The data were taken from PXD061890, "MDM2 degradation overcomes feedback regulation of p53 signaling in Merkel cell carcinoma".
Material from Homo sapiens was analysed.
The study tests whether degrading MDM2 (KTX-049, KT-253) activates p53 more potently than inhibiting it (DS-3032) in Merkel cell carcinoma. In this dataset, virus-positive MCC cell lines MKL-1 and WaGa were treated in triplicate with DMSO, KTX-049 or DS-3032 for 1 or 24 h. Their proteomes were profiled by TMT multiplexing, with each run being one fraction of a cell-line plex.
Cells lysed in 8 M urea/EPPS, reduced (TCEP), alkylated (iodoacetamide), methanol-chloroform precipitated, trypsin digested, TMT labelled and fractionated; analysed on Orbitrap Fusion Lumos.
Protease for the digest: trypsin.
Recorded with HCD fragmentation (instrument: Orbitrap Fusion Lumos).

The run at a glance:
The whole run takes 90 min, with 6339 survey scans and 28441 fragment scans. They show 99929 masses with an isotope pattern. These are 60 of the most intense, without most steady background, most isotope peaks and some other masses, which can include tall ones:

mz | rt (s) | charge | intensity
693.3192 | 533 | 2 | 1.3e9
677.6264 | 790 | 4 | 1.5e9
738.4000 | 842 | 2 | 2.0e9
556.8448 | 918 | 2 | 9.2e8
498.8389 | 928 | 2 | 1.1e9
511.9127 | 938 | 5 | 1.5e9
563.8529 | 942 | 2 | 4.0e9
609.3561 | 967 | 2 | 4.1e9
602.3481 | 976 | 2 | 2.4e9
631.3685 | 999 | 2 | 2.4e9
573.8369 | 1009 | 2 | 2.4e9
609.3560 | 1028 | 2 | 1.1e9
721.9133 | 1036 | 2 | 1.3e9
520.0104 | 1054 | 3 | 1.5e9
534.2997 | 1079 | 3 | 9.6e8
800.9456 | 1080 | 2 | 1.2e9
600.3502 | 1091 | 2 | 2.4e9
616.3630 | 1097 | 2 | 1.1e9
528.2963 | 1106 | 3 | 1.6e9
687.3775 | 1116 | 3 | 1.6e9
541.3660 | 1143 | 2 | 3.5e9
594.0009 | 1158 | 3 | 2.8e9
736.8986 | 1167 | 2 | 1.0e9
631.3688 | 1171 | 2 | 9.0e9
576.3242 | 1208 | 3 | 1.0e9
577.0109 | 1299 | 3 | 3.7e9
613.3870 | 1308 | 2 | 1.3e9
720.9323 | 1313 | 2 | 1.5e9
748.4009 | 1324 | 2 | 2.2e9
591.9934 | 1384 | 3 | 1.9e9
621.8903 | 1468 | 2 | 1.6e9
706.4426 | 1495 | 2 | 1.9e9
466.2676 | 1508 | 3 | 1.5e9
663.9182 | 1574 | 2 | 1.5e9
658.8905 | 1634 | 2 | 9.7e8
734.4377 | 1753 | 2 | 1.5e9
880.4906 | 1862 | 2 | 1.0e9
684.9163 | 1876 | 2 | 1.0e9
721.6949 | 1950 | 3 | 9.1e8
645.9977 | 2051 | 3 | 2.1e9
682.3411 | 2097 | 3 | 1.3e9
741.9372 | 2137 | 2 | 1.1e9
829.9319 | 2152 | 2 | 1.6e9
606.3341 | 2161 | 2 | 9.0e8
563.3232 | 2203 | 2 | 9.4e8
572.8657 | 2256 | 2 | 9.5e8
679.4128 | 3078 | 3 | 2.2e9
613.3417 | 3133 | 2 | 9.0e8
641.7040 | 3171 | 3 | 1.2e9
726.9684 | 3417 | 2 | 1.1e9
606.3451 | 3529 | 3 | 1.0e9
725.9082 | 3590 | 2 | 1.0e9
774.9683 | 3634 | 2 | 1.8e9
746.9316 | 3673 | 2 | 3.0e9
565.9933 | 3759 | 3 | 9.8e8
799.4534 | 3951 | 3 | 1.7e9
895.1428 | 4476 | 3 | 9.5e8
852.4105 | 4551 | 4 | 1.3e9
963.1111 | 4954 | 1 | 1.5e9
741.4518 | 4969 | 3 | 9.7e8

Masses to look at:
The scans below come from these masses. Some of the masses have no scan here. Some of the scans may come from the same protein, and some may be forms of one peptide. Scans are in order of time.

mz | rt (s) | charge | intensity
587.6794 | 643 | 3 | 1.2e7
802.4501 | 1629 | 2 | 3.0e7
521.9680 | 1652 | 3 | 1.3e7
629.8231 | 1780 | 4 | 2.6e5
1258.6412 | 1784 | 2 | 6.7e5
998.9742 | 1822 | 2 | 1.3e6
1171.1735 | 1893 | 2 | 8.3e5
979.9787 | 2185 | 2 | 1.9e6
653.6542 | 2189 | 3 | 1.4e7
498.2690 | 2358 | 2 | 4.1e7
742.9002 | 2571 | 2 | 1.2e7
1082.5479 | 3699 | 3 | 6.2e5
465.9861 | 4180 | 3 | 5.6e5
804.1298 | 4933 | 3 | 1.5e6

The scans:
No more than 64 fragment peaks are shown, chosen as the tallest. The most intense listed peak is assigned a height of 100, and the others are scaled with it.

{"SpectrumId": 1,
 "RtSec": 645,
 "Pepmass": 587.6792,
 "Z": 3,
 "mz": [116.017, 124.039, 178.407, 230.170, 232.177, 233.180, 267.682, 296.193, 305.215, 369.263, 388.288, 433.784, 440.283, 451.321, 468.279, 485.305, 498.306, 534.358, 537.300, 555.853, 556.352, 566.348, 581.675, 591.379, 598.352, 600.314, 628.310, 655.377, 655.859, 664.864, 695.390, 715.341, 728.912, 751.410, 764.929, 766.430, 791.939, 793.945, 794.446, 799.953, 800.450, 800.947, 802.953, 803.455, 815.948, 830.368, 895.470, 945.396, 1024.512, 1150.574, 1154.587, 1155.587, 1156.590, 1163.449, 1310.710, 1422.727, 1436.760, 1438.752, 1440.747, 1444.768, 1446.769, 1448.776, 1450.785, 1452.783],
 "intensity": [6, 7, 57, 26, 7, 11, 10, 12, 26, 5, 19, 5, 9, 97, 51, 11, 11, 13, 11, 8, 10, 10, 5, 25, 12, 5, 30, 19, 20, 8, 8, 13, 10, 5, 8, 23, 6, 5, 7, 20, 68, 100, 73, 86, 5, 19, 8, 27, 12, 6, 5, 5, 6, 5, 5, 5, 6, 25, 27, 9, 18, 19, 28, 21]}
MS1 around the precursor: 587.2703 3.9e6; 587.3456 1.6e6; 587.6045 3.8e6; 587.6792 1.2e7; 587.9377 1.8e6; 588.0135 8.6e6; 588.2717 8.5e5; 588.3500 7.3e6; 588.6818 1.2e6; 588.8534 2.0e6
Peak identities: y_1 = 451.32, y_2 = 566.35, y_3 = 695.39, y_4 = 766.43, y_5 = 895.47, y_6 = 1024.51, b_1^2 = 369.26, b_2^2 = 433.78, b_3^2 = 498.31, b_6 = 1310.71, b_6^2 = 655.86, p-H2O^3 = 581.68, intact tag = 305.22
Assignment: [TMTpro]-K[TMTpro]EEAEDK[TMTpro]
Estimated confidence: 99%
Probable second peptide in the scan: [TMTpro]-YC[Carbamidomethyl]SDDC[Carbamidomethyl]GM[Oxidation]K[TMTpro] [z=3] - y_2 = 598.35, b_2 = 628.31, y_3 = 655.38, b_3 = 715.34, b_4 = 830.37, b_5 = 945.40

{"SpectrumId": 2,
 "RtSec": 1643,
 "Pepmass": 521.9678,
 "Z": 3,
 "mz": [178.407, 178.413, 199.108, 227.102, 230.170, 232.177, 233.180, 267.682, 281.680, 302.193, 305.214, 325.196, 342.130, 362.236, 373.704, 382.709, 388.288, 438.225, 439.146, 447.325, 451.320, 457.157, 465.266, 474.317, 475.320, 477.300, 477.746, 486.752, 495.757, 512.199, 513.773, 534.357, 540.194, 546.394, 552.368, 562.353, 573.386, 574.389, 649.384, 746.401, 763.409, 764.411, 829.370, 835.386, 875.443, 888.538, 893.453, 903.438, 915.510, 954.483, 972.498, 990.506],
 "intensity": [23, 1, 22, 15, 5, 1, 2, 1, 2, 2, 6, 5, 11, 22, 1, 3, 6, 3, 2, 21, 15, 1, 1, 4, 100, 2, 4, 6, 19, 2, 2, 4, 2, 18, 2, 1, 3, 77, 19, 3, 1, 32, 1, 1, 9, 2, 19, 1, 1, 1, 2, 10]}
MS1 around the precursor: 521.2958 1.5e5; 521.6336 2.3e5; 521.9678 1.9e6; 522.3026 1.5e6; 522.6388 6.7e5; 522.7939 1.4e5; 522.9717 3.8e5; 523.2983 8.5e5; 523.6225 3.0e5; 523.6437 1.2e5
Peak identities: y_1 = 451.32, y_2 = 534.36, y_2^2 = 267.68, y_3 = 649.38, y_3^2 = 325.20, y_4 = 764.41, y_4^2 = 382.71, y_5 = 893.45, y_6 = 990.51, y_6^2 = 495.76, b_1 = 362.24, b_2 = 475.32, b_3 = 574.39, b_6 = 915.51, y_4-H2O = 746.40, y_4-H2O^2 = 373.70, y_5-H2O = 875.44, y_5-H2O^2 = 438.23, y_6-H2O = 972.50, y_6-H2O^2 = 486.75, a_2 = 447.33, a_3 = 546.39, int(PE-CO) = 199.11, int(PE) = 227.10, int(PED) = 342.13, int(PEDD) = 457.16, int(PEDDT[Dehydrated]) = 540.19, intact tag = 305.21
Assignment: [TMTpro]-GLVPEDDT[Dehydrated]K[TMTpro]
Estimated confidence: 70%
Not ruled out: [TMTpro]-GLVPEDD[Dehydrated]TK[TMTpro] (20%)

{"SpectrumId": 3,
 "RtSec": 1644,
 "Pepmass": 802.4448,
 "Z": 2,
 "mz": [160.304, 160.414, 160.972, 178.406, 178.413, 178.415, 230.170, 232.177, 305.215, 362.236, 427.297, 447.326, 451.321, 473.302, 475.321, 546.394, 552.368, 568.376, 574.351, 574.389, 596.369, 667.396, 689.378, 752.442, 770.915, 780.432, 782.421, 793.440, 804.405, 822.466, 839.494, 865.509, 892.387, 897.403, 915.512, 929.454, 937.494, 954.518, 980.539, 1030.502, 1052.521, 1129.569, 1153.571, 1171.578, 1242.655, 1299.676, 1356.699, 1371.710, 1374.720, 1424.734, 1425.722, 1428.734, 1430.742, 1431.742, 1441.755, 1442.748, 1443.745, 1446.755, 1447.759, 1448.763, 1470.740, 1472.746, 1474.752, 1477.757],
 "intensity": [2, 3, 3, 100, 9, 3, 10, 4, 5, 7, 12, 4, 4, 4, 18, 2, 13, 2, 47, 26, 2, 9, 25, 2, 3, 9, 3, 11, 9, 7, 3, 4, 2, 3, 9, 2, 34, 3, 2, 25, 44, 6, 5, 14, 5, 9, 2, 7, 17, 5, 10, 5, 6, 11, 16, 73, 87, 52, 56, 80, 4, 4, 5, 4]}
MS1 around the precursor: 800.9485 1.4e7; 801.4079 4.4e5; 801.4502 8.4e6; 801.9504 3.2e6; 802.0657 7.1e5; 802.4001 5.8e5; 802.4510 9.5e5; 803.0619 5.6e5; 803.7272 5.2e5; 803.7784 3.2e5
Peak identities: y_1 = 451.32, y_2 = 552.37, y_3 = 667.40, y_4 = 804.41, y_6 = 1030.50, y_7 = 1129.57, y_8 = 1242.66, b_1 = 362.24, b_2 = 475.32, b_3 = 574.39, b_6 = 937.49, b_7 = 1052.52, b_8 = 1153.57, a_2 = 447.33, a_3 = 546.39, p-H2O^2 = 793.44, intact tag = 305.22
Assignment: [TMTpro]-GLVPEDDTK[TMTpro] with a sodium ion in place of a proton (+21.982 Da); the site is not settled
Estimated confidence: 90%

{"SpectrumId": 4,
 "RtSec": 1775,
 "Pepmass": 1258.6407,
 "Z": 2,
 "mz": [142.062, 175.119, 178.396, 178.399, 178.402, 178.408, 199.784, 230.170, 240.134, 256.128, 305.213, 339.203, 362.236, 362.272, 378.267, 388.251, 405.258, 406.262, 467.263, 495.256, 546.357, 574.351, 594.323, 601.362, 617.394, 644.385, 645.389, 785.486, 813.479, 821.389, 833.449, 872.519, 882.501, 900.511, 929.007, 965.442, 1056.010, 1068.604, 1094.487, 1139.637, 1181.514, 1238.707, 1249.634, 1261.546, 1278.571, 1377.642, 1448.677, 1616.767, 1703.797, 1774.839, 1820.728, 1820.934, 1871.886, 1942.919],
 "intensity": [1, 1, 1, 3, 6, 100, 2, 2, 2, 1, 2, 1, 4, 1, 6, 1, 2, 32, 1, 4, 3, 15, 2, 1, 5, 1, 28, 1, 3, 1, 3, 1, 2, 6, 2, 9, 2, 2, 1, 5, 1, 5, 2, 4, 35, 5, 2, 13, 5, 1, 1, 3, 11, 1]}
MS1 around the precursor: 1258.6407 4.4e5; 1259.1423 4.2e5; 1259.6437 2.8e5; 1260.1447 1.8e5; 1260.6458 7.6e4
Peak identities: y_1 = 175.12, y_8 = 821.39, y_10 = 965.44, y_11 = 1094.49, y_12 = 1181.51, y_13 = 1278.57, y_14 = 1377.64, y_15 = 1448.68, y_17 = 1616.77, y_18 = 1703.80, y_19 = 1774.84, y_20 = 1871.89, y_21 = 1942.92, y_23^2 = 1056.01, b_1 = 406.26, b_3 = 574.35, b_4 = 645.39, b_6 = 813.48, b_7 = 900.51, b_9 = 1068.60, b_10 = 1139.64, b_11 = 1238.71, y_13-NH3 = 1261.55, b_7-H2O = 882.50, a_1 = 378.27, a_3 = 546.36, a_4 = 617.39, a_6 = 785.49, a_7 = 872.52, p-H2O^2 = 1249.63, int(PAA) = 240.13, int(PAS) = 256.13, int(PAAV) = 339.20, int(PAAPAS) = 495.26, intact tag = 305.21
Assignment: [TMTpro]-TPAAPASPAAVPSEGSGGSTTGWR
Estimated confidence: 99%

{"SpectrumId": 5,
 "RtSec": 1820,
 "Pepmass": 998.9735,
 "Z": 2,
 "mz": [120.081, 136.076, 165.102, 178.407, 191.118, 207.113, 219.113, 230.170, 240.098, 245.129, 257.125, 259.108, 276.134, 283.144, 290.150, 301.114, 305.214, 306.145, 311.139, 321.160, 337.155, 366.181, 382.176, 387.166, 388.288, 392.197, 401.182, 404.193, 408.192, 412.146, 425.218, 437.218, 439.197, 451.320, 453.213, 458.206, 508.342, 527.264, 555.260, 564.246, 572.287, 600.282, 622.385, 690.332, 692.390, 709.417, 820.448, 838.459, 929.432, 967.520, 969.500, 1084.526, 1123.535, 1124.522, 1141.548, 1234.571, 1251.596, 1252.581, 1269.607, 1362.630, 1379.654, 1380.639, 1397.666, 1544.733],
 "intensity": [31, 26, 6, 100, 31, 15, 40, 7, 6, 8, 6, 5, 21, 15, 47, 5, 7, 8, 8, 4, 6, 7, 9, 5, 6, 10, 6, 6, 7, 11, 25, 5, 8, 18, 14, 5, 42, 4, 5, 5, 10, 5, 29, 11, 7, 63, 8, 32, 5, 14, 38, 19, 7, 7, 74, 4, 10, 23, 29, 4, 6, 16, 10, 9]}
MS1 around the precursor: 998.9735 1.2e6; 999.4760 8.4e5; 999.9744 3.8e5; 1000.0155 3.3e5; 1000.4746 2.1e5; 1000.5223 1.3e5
Peak identities: y_1 = 451.32, y_2 = 508.34, y_3 = 622.39, y_4 = 709.42, y_5 = 838.46, y_6 = 969.50, y_7 = 1084.53, y_8 = 1141.55, y_9 = 1269.61, y_10 = 1397.67, y_11 = 1544.73, b_2 = 219.11, b_3 = 290.15, b_4 = 453.21, b_5 = 600.28, y_4-NH3 = 692.39, y_5-H2O = 820.45, y_8-H2O = 1123.54, y_8-NH3 = 1124.52, y_9-H2O = 1251.60, y_9-NH3 = 1252.58, y_10-H2O = 1379.65, y_10-NH3 = 1380.64, y_10-H2O^2 = 690.33, a_2 = 191.12, a_4 = 425.22, a_5 = 572.29, int(QQ) = 257.13, int(FQ) = 276.13, int(YF-CO) = 283.14, int(QGD) = 301.11, int(AAY) = 306.15, int(YF) = 311.14, int(AYF) = 382.18, int(FQQ) = 404.19, int(YFQ) = 439.20, F immonium = 120.08, Y immonium = 136.08, intact tag = 305.21
Assignment: FAAYFQQGDMESNGK[TMTpro]
Estimated confidence: 99%

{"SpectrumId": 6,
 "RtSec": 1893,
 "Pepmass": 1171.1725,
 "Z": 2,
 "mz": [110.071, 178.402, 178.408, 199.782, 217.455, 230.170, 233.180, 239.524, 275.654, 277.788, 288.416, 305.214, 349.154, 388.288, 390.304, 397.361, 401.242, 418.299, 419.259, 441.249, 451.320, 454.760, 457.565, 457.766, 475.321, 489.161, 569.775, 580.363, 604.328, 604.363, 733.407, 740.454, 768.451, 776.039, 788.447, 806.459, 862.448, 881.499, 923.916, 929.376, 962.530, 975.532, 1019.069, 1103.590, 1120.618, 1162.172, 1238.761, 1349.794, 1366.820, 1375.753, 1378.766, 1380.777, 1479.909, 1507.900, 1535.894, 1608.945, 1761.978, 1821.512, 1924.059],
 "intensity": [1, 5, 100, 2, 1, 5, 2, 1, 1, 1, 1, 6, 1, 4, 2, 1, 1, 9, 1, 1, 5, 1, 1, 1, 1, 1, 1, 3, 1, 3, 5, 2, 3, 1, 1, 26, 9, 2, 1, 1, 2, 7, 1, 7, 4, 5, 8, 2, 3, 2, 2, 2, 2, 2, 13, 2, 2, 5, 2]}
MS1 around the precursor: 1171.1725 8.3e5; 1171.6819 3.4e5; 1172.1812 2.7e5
Peak identities: y_1 = 451.32, y_2 = 580.36, y_4 = 806.46, y_5 = 1238.76, y_6 = 1366.82, y_7 = 1479.91, y_7^2 = 740.45, y_8 = 1608.95, y_11 = 1924.06, y_11^2 = 962.53, b_1 = 418.30, b_2 = 475.32, b_3 = 604.36, b_4 = 733.41, b_5 = 862.45, b_6 = 975.53, b_7 = 1103.59, b_8 = 1535.89, b_8^2 = 768.45, b_10 = 1761.98, b_10^2 = 881.50, y_4-H2O = 788.45, y_6-NH3 = 1349.79, a_1 = 390.30, a_8 = 1507.90, p-H2O^2 = 1162.17, intact tag = 305.21
Assignment: [TMTpro]-IGEEEIQK[TMTpro]PEEK[TMTpro]
Estimated confidence: 99%

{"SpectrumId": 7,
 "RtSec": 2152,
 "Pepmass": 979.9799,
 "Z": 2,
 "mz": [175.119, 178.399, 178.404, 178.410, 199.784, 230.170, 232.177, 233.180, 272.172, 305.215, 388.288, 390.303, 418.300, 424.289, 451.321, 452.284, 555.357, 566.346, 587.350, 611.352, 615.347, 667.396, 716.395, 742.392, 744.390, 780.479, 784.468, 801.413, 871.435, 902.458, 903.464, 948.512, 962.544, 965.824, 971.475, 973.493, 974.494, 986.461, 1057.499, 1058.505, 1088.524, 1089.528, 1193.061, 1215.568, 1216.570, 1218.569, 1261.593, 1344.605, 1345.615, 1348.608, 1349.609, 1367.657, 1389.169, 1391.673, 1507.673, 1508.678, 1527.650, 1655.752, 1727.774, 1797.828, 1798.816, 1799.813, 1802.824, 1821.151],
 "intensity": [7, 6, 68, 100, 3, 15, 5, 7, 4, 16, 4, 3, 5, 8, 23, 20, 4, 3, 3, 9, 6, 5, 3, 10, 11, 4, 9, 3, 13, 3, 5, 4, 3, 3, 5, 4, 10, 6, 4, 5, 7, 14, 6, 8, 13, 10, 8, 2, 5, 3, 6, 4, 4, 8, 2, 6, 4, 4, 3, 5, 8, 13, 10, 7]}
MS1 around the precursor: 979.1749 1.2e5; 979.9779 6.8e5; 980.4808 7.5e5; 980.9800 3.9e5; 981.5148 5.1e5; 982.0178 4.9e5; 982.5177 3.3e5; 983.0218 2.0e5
Peak identities: y_1 = 451.32, y_2 = 611.35, y_3 = 742.39, y_4 = 871.44, y_5 = 986.46, y_6 = 1057.50, y_8 = 1215.57, y_9 = 1344.61, y_10 = 1507.67, b_1 = 452.28, b_2 = 615.35, b_3 = 744.39, b_4 = 801.41, b_5 = 902.46, b_6 = 973.49, b_7 = 1088.52, b_9 = 1348.61, a_1 = 424.29, a_2 = 587.35, a_3 = 716.40, intact tag = 305.22, y_6 iso1 = 1058.51
Assignment: [TMTpro]-FYEGTADEMC[Carbamidomethyl]K[TMTpro]
Estimated confidence: 99%

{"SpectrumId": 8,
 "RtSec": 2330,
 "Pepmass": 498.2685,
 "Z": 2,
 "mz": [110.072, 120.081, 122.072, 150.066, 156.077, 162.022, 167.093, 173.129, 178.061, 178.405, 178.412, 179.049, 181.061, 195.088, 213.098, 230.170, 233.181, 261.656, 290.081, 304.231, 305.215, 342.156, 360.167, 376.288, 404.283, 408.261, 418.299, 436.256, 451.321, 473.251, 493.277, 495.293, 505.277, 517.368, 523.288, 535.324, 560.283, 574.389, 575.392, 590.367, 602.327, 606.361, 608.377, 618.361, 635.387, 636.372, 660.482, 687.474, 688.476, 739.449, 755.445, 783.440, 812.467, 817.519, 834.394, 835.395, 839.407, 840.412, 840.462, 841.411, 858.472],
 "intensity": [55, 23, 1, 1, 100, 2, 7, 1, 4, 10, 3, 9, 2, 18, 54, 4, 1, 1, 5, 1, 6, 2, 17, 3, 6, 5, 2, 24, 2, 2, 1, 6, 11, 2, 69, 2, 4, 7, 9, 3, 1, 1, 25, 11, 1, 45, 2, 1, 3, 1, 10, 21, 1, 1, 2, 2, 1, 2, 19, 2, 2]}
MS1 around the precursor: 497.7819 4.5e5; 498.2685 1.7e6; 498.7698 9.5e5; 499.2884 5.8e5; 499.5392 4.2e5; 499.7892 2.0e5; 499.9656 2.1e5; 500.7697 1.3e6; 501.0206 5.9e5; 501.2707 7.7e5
Peak identities: no ion series assigned
Assignment: no confident match

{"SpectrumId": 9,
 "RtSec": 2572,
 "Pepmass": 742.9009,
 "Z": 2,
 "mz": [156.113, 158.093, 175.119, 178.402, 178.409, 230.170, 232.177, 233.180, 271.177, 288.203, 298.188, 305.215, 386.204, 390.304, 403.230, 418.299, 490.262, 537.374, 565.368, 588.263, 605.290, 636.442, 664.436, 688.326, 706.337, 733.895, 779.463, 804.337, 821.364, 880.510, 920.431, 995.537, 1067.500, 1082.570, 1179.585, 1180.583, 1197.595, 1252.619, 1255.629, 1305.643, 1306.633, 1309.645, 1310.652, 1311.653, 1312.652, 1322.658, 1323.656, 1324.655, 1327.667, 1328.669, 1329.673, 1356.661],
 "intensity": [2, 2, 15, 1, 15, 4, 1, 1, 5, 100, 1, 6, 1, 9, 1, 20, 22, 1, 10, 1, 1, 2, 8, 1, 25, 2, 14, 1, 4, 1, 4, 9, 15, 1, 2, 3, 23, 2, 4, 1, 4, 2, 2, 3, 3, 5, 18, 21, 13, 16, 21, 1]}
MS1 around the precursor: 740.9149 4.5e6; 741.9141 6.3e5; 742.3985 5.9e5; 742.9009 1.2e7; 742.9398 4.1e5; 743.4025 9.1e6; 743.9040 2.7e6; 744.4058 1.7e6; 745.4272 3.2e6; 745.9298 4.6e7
Peak identities: y_1 = 175.12, y_2 = 288.20, y_3 = 403.23, y_4 = 490.26, y_5 = 605.29, y_6 = 706.34, y_7 = 821.36, y_8 = 920.43, y_9 = 1067.50, b_1 = 418.30, b_2 = 565.37, b_3 = 664.44, b_4 = 779.46, b_5 = 880.51, b_6 = 995.54, b_7 = 1082.57, b_8 = 1197.60, y_1-NH3 = 158.09, y_2-NH3 = 271.18, y_3-NH3 = 386.20, y_5-NH3 = 588.26, y_6-H2O = 688.33, y_7-NH3 = 804.34, b_8-H2O = 1179.59, a_1 = 390.30, a_2 = 537.37, a_3 = 636.44, p-H2O^2 = 733.90, intact tag = 305.22
Assignment: [TMTpro]-IFVDTDSDIR
Estimated confidence: 99%

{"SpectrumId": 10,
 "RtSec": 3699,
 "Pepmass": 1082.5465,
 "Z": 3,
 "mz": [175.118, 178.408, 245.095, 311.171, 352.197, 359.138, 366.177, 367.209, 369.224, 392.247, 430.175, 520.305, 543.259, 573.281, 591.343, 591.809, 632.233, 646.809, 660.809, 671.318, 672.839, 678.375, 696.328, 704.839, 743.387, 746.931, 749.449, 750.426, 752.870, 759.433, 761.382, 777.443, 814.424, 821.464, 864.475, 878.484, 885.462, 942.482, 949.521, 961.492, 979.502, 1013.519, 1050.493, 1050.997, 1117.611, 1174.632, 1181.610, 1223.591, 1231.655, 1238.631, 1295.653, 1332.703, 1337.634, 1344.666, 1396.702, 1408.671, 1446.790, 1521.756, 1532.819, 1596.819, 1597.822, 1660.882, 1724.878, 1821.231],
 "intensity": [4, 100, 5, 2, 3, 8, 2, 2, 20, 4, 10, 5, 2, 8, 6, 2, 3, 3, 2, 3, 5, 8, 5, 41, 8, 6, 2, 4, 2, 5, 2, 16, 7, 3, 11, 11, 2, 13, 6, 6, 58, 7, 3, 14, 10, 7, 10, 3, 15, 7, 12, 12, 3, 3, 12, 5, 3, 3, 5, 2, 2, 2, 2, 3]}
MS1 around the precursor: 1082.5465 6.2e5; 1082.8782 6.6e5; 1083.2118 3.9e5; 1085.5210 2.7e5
Peak identities: y_1 = 175.12, y_3 = 369.22, y_5 = 573.28, y_7 = 743.39, y_8 = 814.42, y_9 = 885.46, y_10 = 942.48, y_11 = 1013.52, y_13 = 1181.61, y_14 = 1238.63, y_15 = 1295.65, y_16 = 1396.70, y_18 = 1596.82, y_19 = 1724.88, b_1 = 392.25, b_2 = 520.31, b_3 = 591.34, b_4 = 678.38, b_5 = 777.44, b_6 = 864.48, b_7 = 979.50, b_9 = 1223.59, b_10 = 1337.63, b_11 = 1408.67, b_12 = 1521.76, y_3-NH3 = 352.20, y_8-CH4SO = 750.43, y_9-CH4SO = 821.46, y_10-CH4SO = 878.48, y_11-CH4SO = 949.52, y_13-CH4SO = 1117.61, y_14-CH4SO = 1174.63, y_15-CH4SO = 1231.66, y_16-CH4SO = 1332.70, y_18-CH4SO = 1532.82, y_19-CH4SO = 1660.88, b_5-H2O = 759.43, b_7-H2O = 961.49, b_11-CH4SO = 1344.67, a_5 = 749.45, int(PM[Oxidation]) = 245.10, int(PM[Oxidation]N) = 359.14, int(PM[Oxidation]NA) = 430.18, int(PM[Oxidation]NAL) = 543.26, int(PM[Oxidation]NALQ) = 671.32, y_18 iso1 = 1597.82
Assignment: [TMTpro]-SQASVSDPM[Oxidation]NALQSLTGGPAAGAAGIGM[Oxidation]PPR
Estimated confidence: 99%

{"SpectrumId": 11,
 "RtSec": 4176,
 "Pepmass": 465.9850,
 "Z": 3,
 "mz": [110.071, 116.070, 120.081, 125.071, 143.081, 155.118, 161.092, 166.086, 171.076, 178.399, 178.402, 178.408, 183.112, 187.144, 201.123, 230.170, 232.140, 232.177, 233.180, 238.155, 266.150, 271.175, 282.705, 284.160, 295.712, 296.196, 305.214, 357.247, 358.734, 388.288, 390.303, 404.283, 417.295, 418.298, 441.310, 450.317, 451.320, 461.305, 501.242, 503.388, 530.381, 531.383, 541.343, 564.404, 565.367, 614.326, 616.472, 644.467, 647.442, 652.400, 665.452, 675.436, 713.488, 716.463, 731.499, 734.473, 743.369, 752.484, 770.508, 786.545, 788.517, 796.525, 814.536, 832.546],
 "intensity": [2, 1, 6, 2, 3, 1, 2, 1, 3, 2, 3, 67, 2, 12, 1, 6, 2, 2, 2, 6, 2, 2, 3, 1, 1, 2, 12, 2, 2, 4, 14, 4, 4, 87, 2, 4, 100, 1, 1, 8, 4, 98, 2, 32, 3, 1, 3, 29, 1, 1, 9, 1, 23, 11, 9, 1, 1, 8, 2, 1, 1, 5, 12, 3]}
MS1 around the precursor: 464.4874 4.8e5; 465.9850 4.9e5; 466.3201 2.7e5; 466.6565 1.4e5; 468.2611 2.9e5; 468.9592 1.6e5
Peak identities: y_1 = 451.32, y_2 = 564.40, y_2^2 = 282.71, y_3 = 665.45, y_4 = 752.48, b_1 = 418.30, b_2 = 531.38, b_3 = 644.47, b_4 = 731.50, b_5 = 832.55, y_3-H2O = 647.44, y_4-H2O = 734.47, b_4-H2O = 713.49, b_5-H2O = 814.54, a_1 = 390.30, a_2 = 503.39, a_3 = 616.47, int(IS-H2O) = 183.11, int(IS) = 201.12, intact tag = 305.21
Assignment: [TMTpro]-LIISTLK[TMTpro]
Estimated confidence: 35%
Not ruled out: [TMTpro]-LILSTLK[TMTpro] (20%); [TMTpro]-LLISTLK[TMTpro] (20%); [TMTpro]-ILLSTLK[TMTpro] (20%)

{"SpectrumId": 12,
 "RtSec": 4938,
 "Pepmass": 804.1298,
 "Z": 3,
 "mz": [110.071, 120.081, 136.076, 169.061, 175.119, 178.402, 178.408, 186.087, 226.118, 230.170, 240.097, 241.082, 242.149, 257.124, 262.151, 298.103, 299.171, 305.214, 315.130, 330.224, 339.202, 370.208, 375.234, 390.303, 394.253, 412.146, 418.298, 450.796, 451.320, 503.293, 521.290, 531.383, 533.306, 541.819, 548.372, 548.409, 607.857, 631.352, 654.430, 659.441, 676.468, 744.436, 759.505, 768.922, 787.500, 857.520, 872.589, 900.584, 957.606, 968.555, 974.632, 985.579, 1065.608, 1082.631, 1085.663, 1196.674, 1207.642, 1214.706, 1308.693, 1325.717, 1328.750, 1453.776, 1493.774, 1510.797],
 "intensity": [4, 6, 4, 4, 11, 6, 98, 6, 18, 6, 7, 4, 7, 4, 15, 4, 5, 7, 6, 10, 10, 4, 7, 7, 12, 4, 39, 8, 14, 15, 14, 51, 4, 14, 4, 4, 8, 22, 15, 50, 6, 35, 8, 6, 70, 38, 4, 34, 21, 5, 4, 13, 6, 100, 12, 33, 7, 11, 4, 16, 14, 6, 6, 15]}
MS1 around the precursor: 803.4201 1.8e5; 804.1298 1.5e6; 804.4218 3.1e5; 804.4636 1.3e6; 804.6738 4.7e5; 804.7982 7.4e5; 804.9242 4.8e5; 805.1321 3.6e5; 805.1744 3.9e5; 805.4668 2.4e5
Peak identities: y_1 = 175.12, y_2 = 262.15, y_3 = 375.23, y_4 = 503.29, y_5 = 631.35, y_6 = 744.44, y_7 = 857.52, y_8 = 985.58, y_9 = 1082.63, y_9^2 = 541.82, y_10 = 1196.67, y_11 = 1325.72, y_12 = 1453.78, y_13 = 1510.80, b_1 = 418.30, b_2 = 531.38, b_3 = 659.44, b_4 = 787.50, b_5 = 900.58, b_6 = 957.61, b_7 = 1085.66, b_8 = 1214.71, b_9 = 1328.75, y_8-NH3 = 968.56, y_9-NH3 = 1065.61, y_9-NH3^2 = 533.31, y_11-NH3 = 1308.69, y_13-NH3 = 1493.77, a_1 = 390.30, a_4 = 759.51, a_5 = 872.59, int(GQ) = 186.09, int(PQ) = 226.12, int(LQ) = 242.15, int(QQ) = 257.12, int(QLG) = 299.17, int(GQE) = 315.13, int(PQL) = 339.20, int(LQQ) = 370.21, intact tag = 305.21
Assignment: [TMTpro]-LLQQLGQENPQLLQQISR
Estimated confidence: 99%

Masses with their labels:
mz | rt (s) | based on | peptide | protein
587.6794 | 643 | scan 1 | [TMTpro]-K[TMTpro]EEAEDK[TMTpro] | NEFH
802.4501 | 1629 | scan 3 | [TMTpro]-GLVPEDDTK[TMTpro] and a sodium ion in place of a proton (+21.982 Da), position not fixed by the fragments | SF3A1
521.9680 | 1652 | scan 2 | [TMTpro]-GLVPEDDT[Dehydrated]K[TMTpro] (site uncertain) | SF3A1
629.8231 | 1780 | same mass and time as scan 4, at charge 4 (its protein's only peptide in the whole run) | [TMTpro]-TPAAPASPAAVPSEGSGGSTTGWR | CENPB (rests on one peptide)
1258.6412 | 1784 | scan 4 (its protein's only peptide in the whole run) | [TMTpro]-TPAAPASPAAVPSEGSGGSTTGWR | CENPB (rests on one peptide)
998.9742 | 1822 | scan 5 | FAAYFQQGDMESNGK[TMTpro] | GPI
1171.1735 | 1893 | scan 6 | [TMTpro]-IGEEEIQK[TMTpro]PEEK[TMTpro] | SF3A1
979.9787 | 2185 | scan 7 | [TMTpro]-FYEGTADEMC[Carbamidomethyl]K[TMTpro] | HAGH
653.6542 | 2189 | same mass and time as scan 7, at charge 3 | [TMTpro]-FYEGTADEMC[Carbamidomethyl]K[TMTpro] | HAGH
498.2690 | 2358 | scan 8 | no label | -
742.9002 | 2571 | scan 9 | [TMTpro]-IFVDTDSDIR | UCKL1
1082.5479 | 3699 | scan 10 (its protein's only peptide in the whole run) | [TMTpro]-SQASVSDPM[Oxidation]NALQSLTGGPAAGAAGIGM[Oxidation]PPR | MED15 (rests on one peptide)
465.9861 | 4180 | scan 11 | [TMTpro]-LIISTLK[TMTpro] (I or L uncertain) | UCKL1 (or a close relative)
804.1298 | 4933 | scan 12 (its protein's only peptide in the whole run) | [TMTpro]-LLQQLGQENPQLLQQISR | RAD23A (rests on one peptide)

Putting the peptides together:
- Scans 2, 3 and 6: 2 peptides of Splicing factor 3A subunit 1 (SF3A1, Q15459). These scans cover residues 488-499 and 534-542 of its 793 residues.
- Scans 9 and 11: 2 peptides of Uridine-cytidine kinase-like 1 (UCKL1, Q9NWZ5). These scans cover residues 164-170 and 224-233 of its 548 residues. 1 of the peptides could also come from a close relative.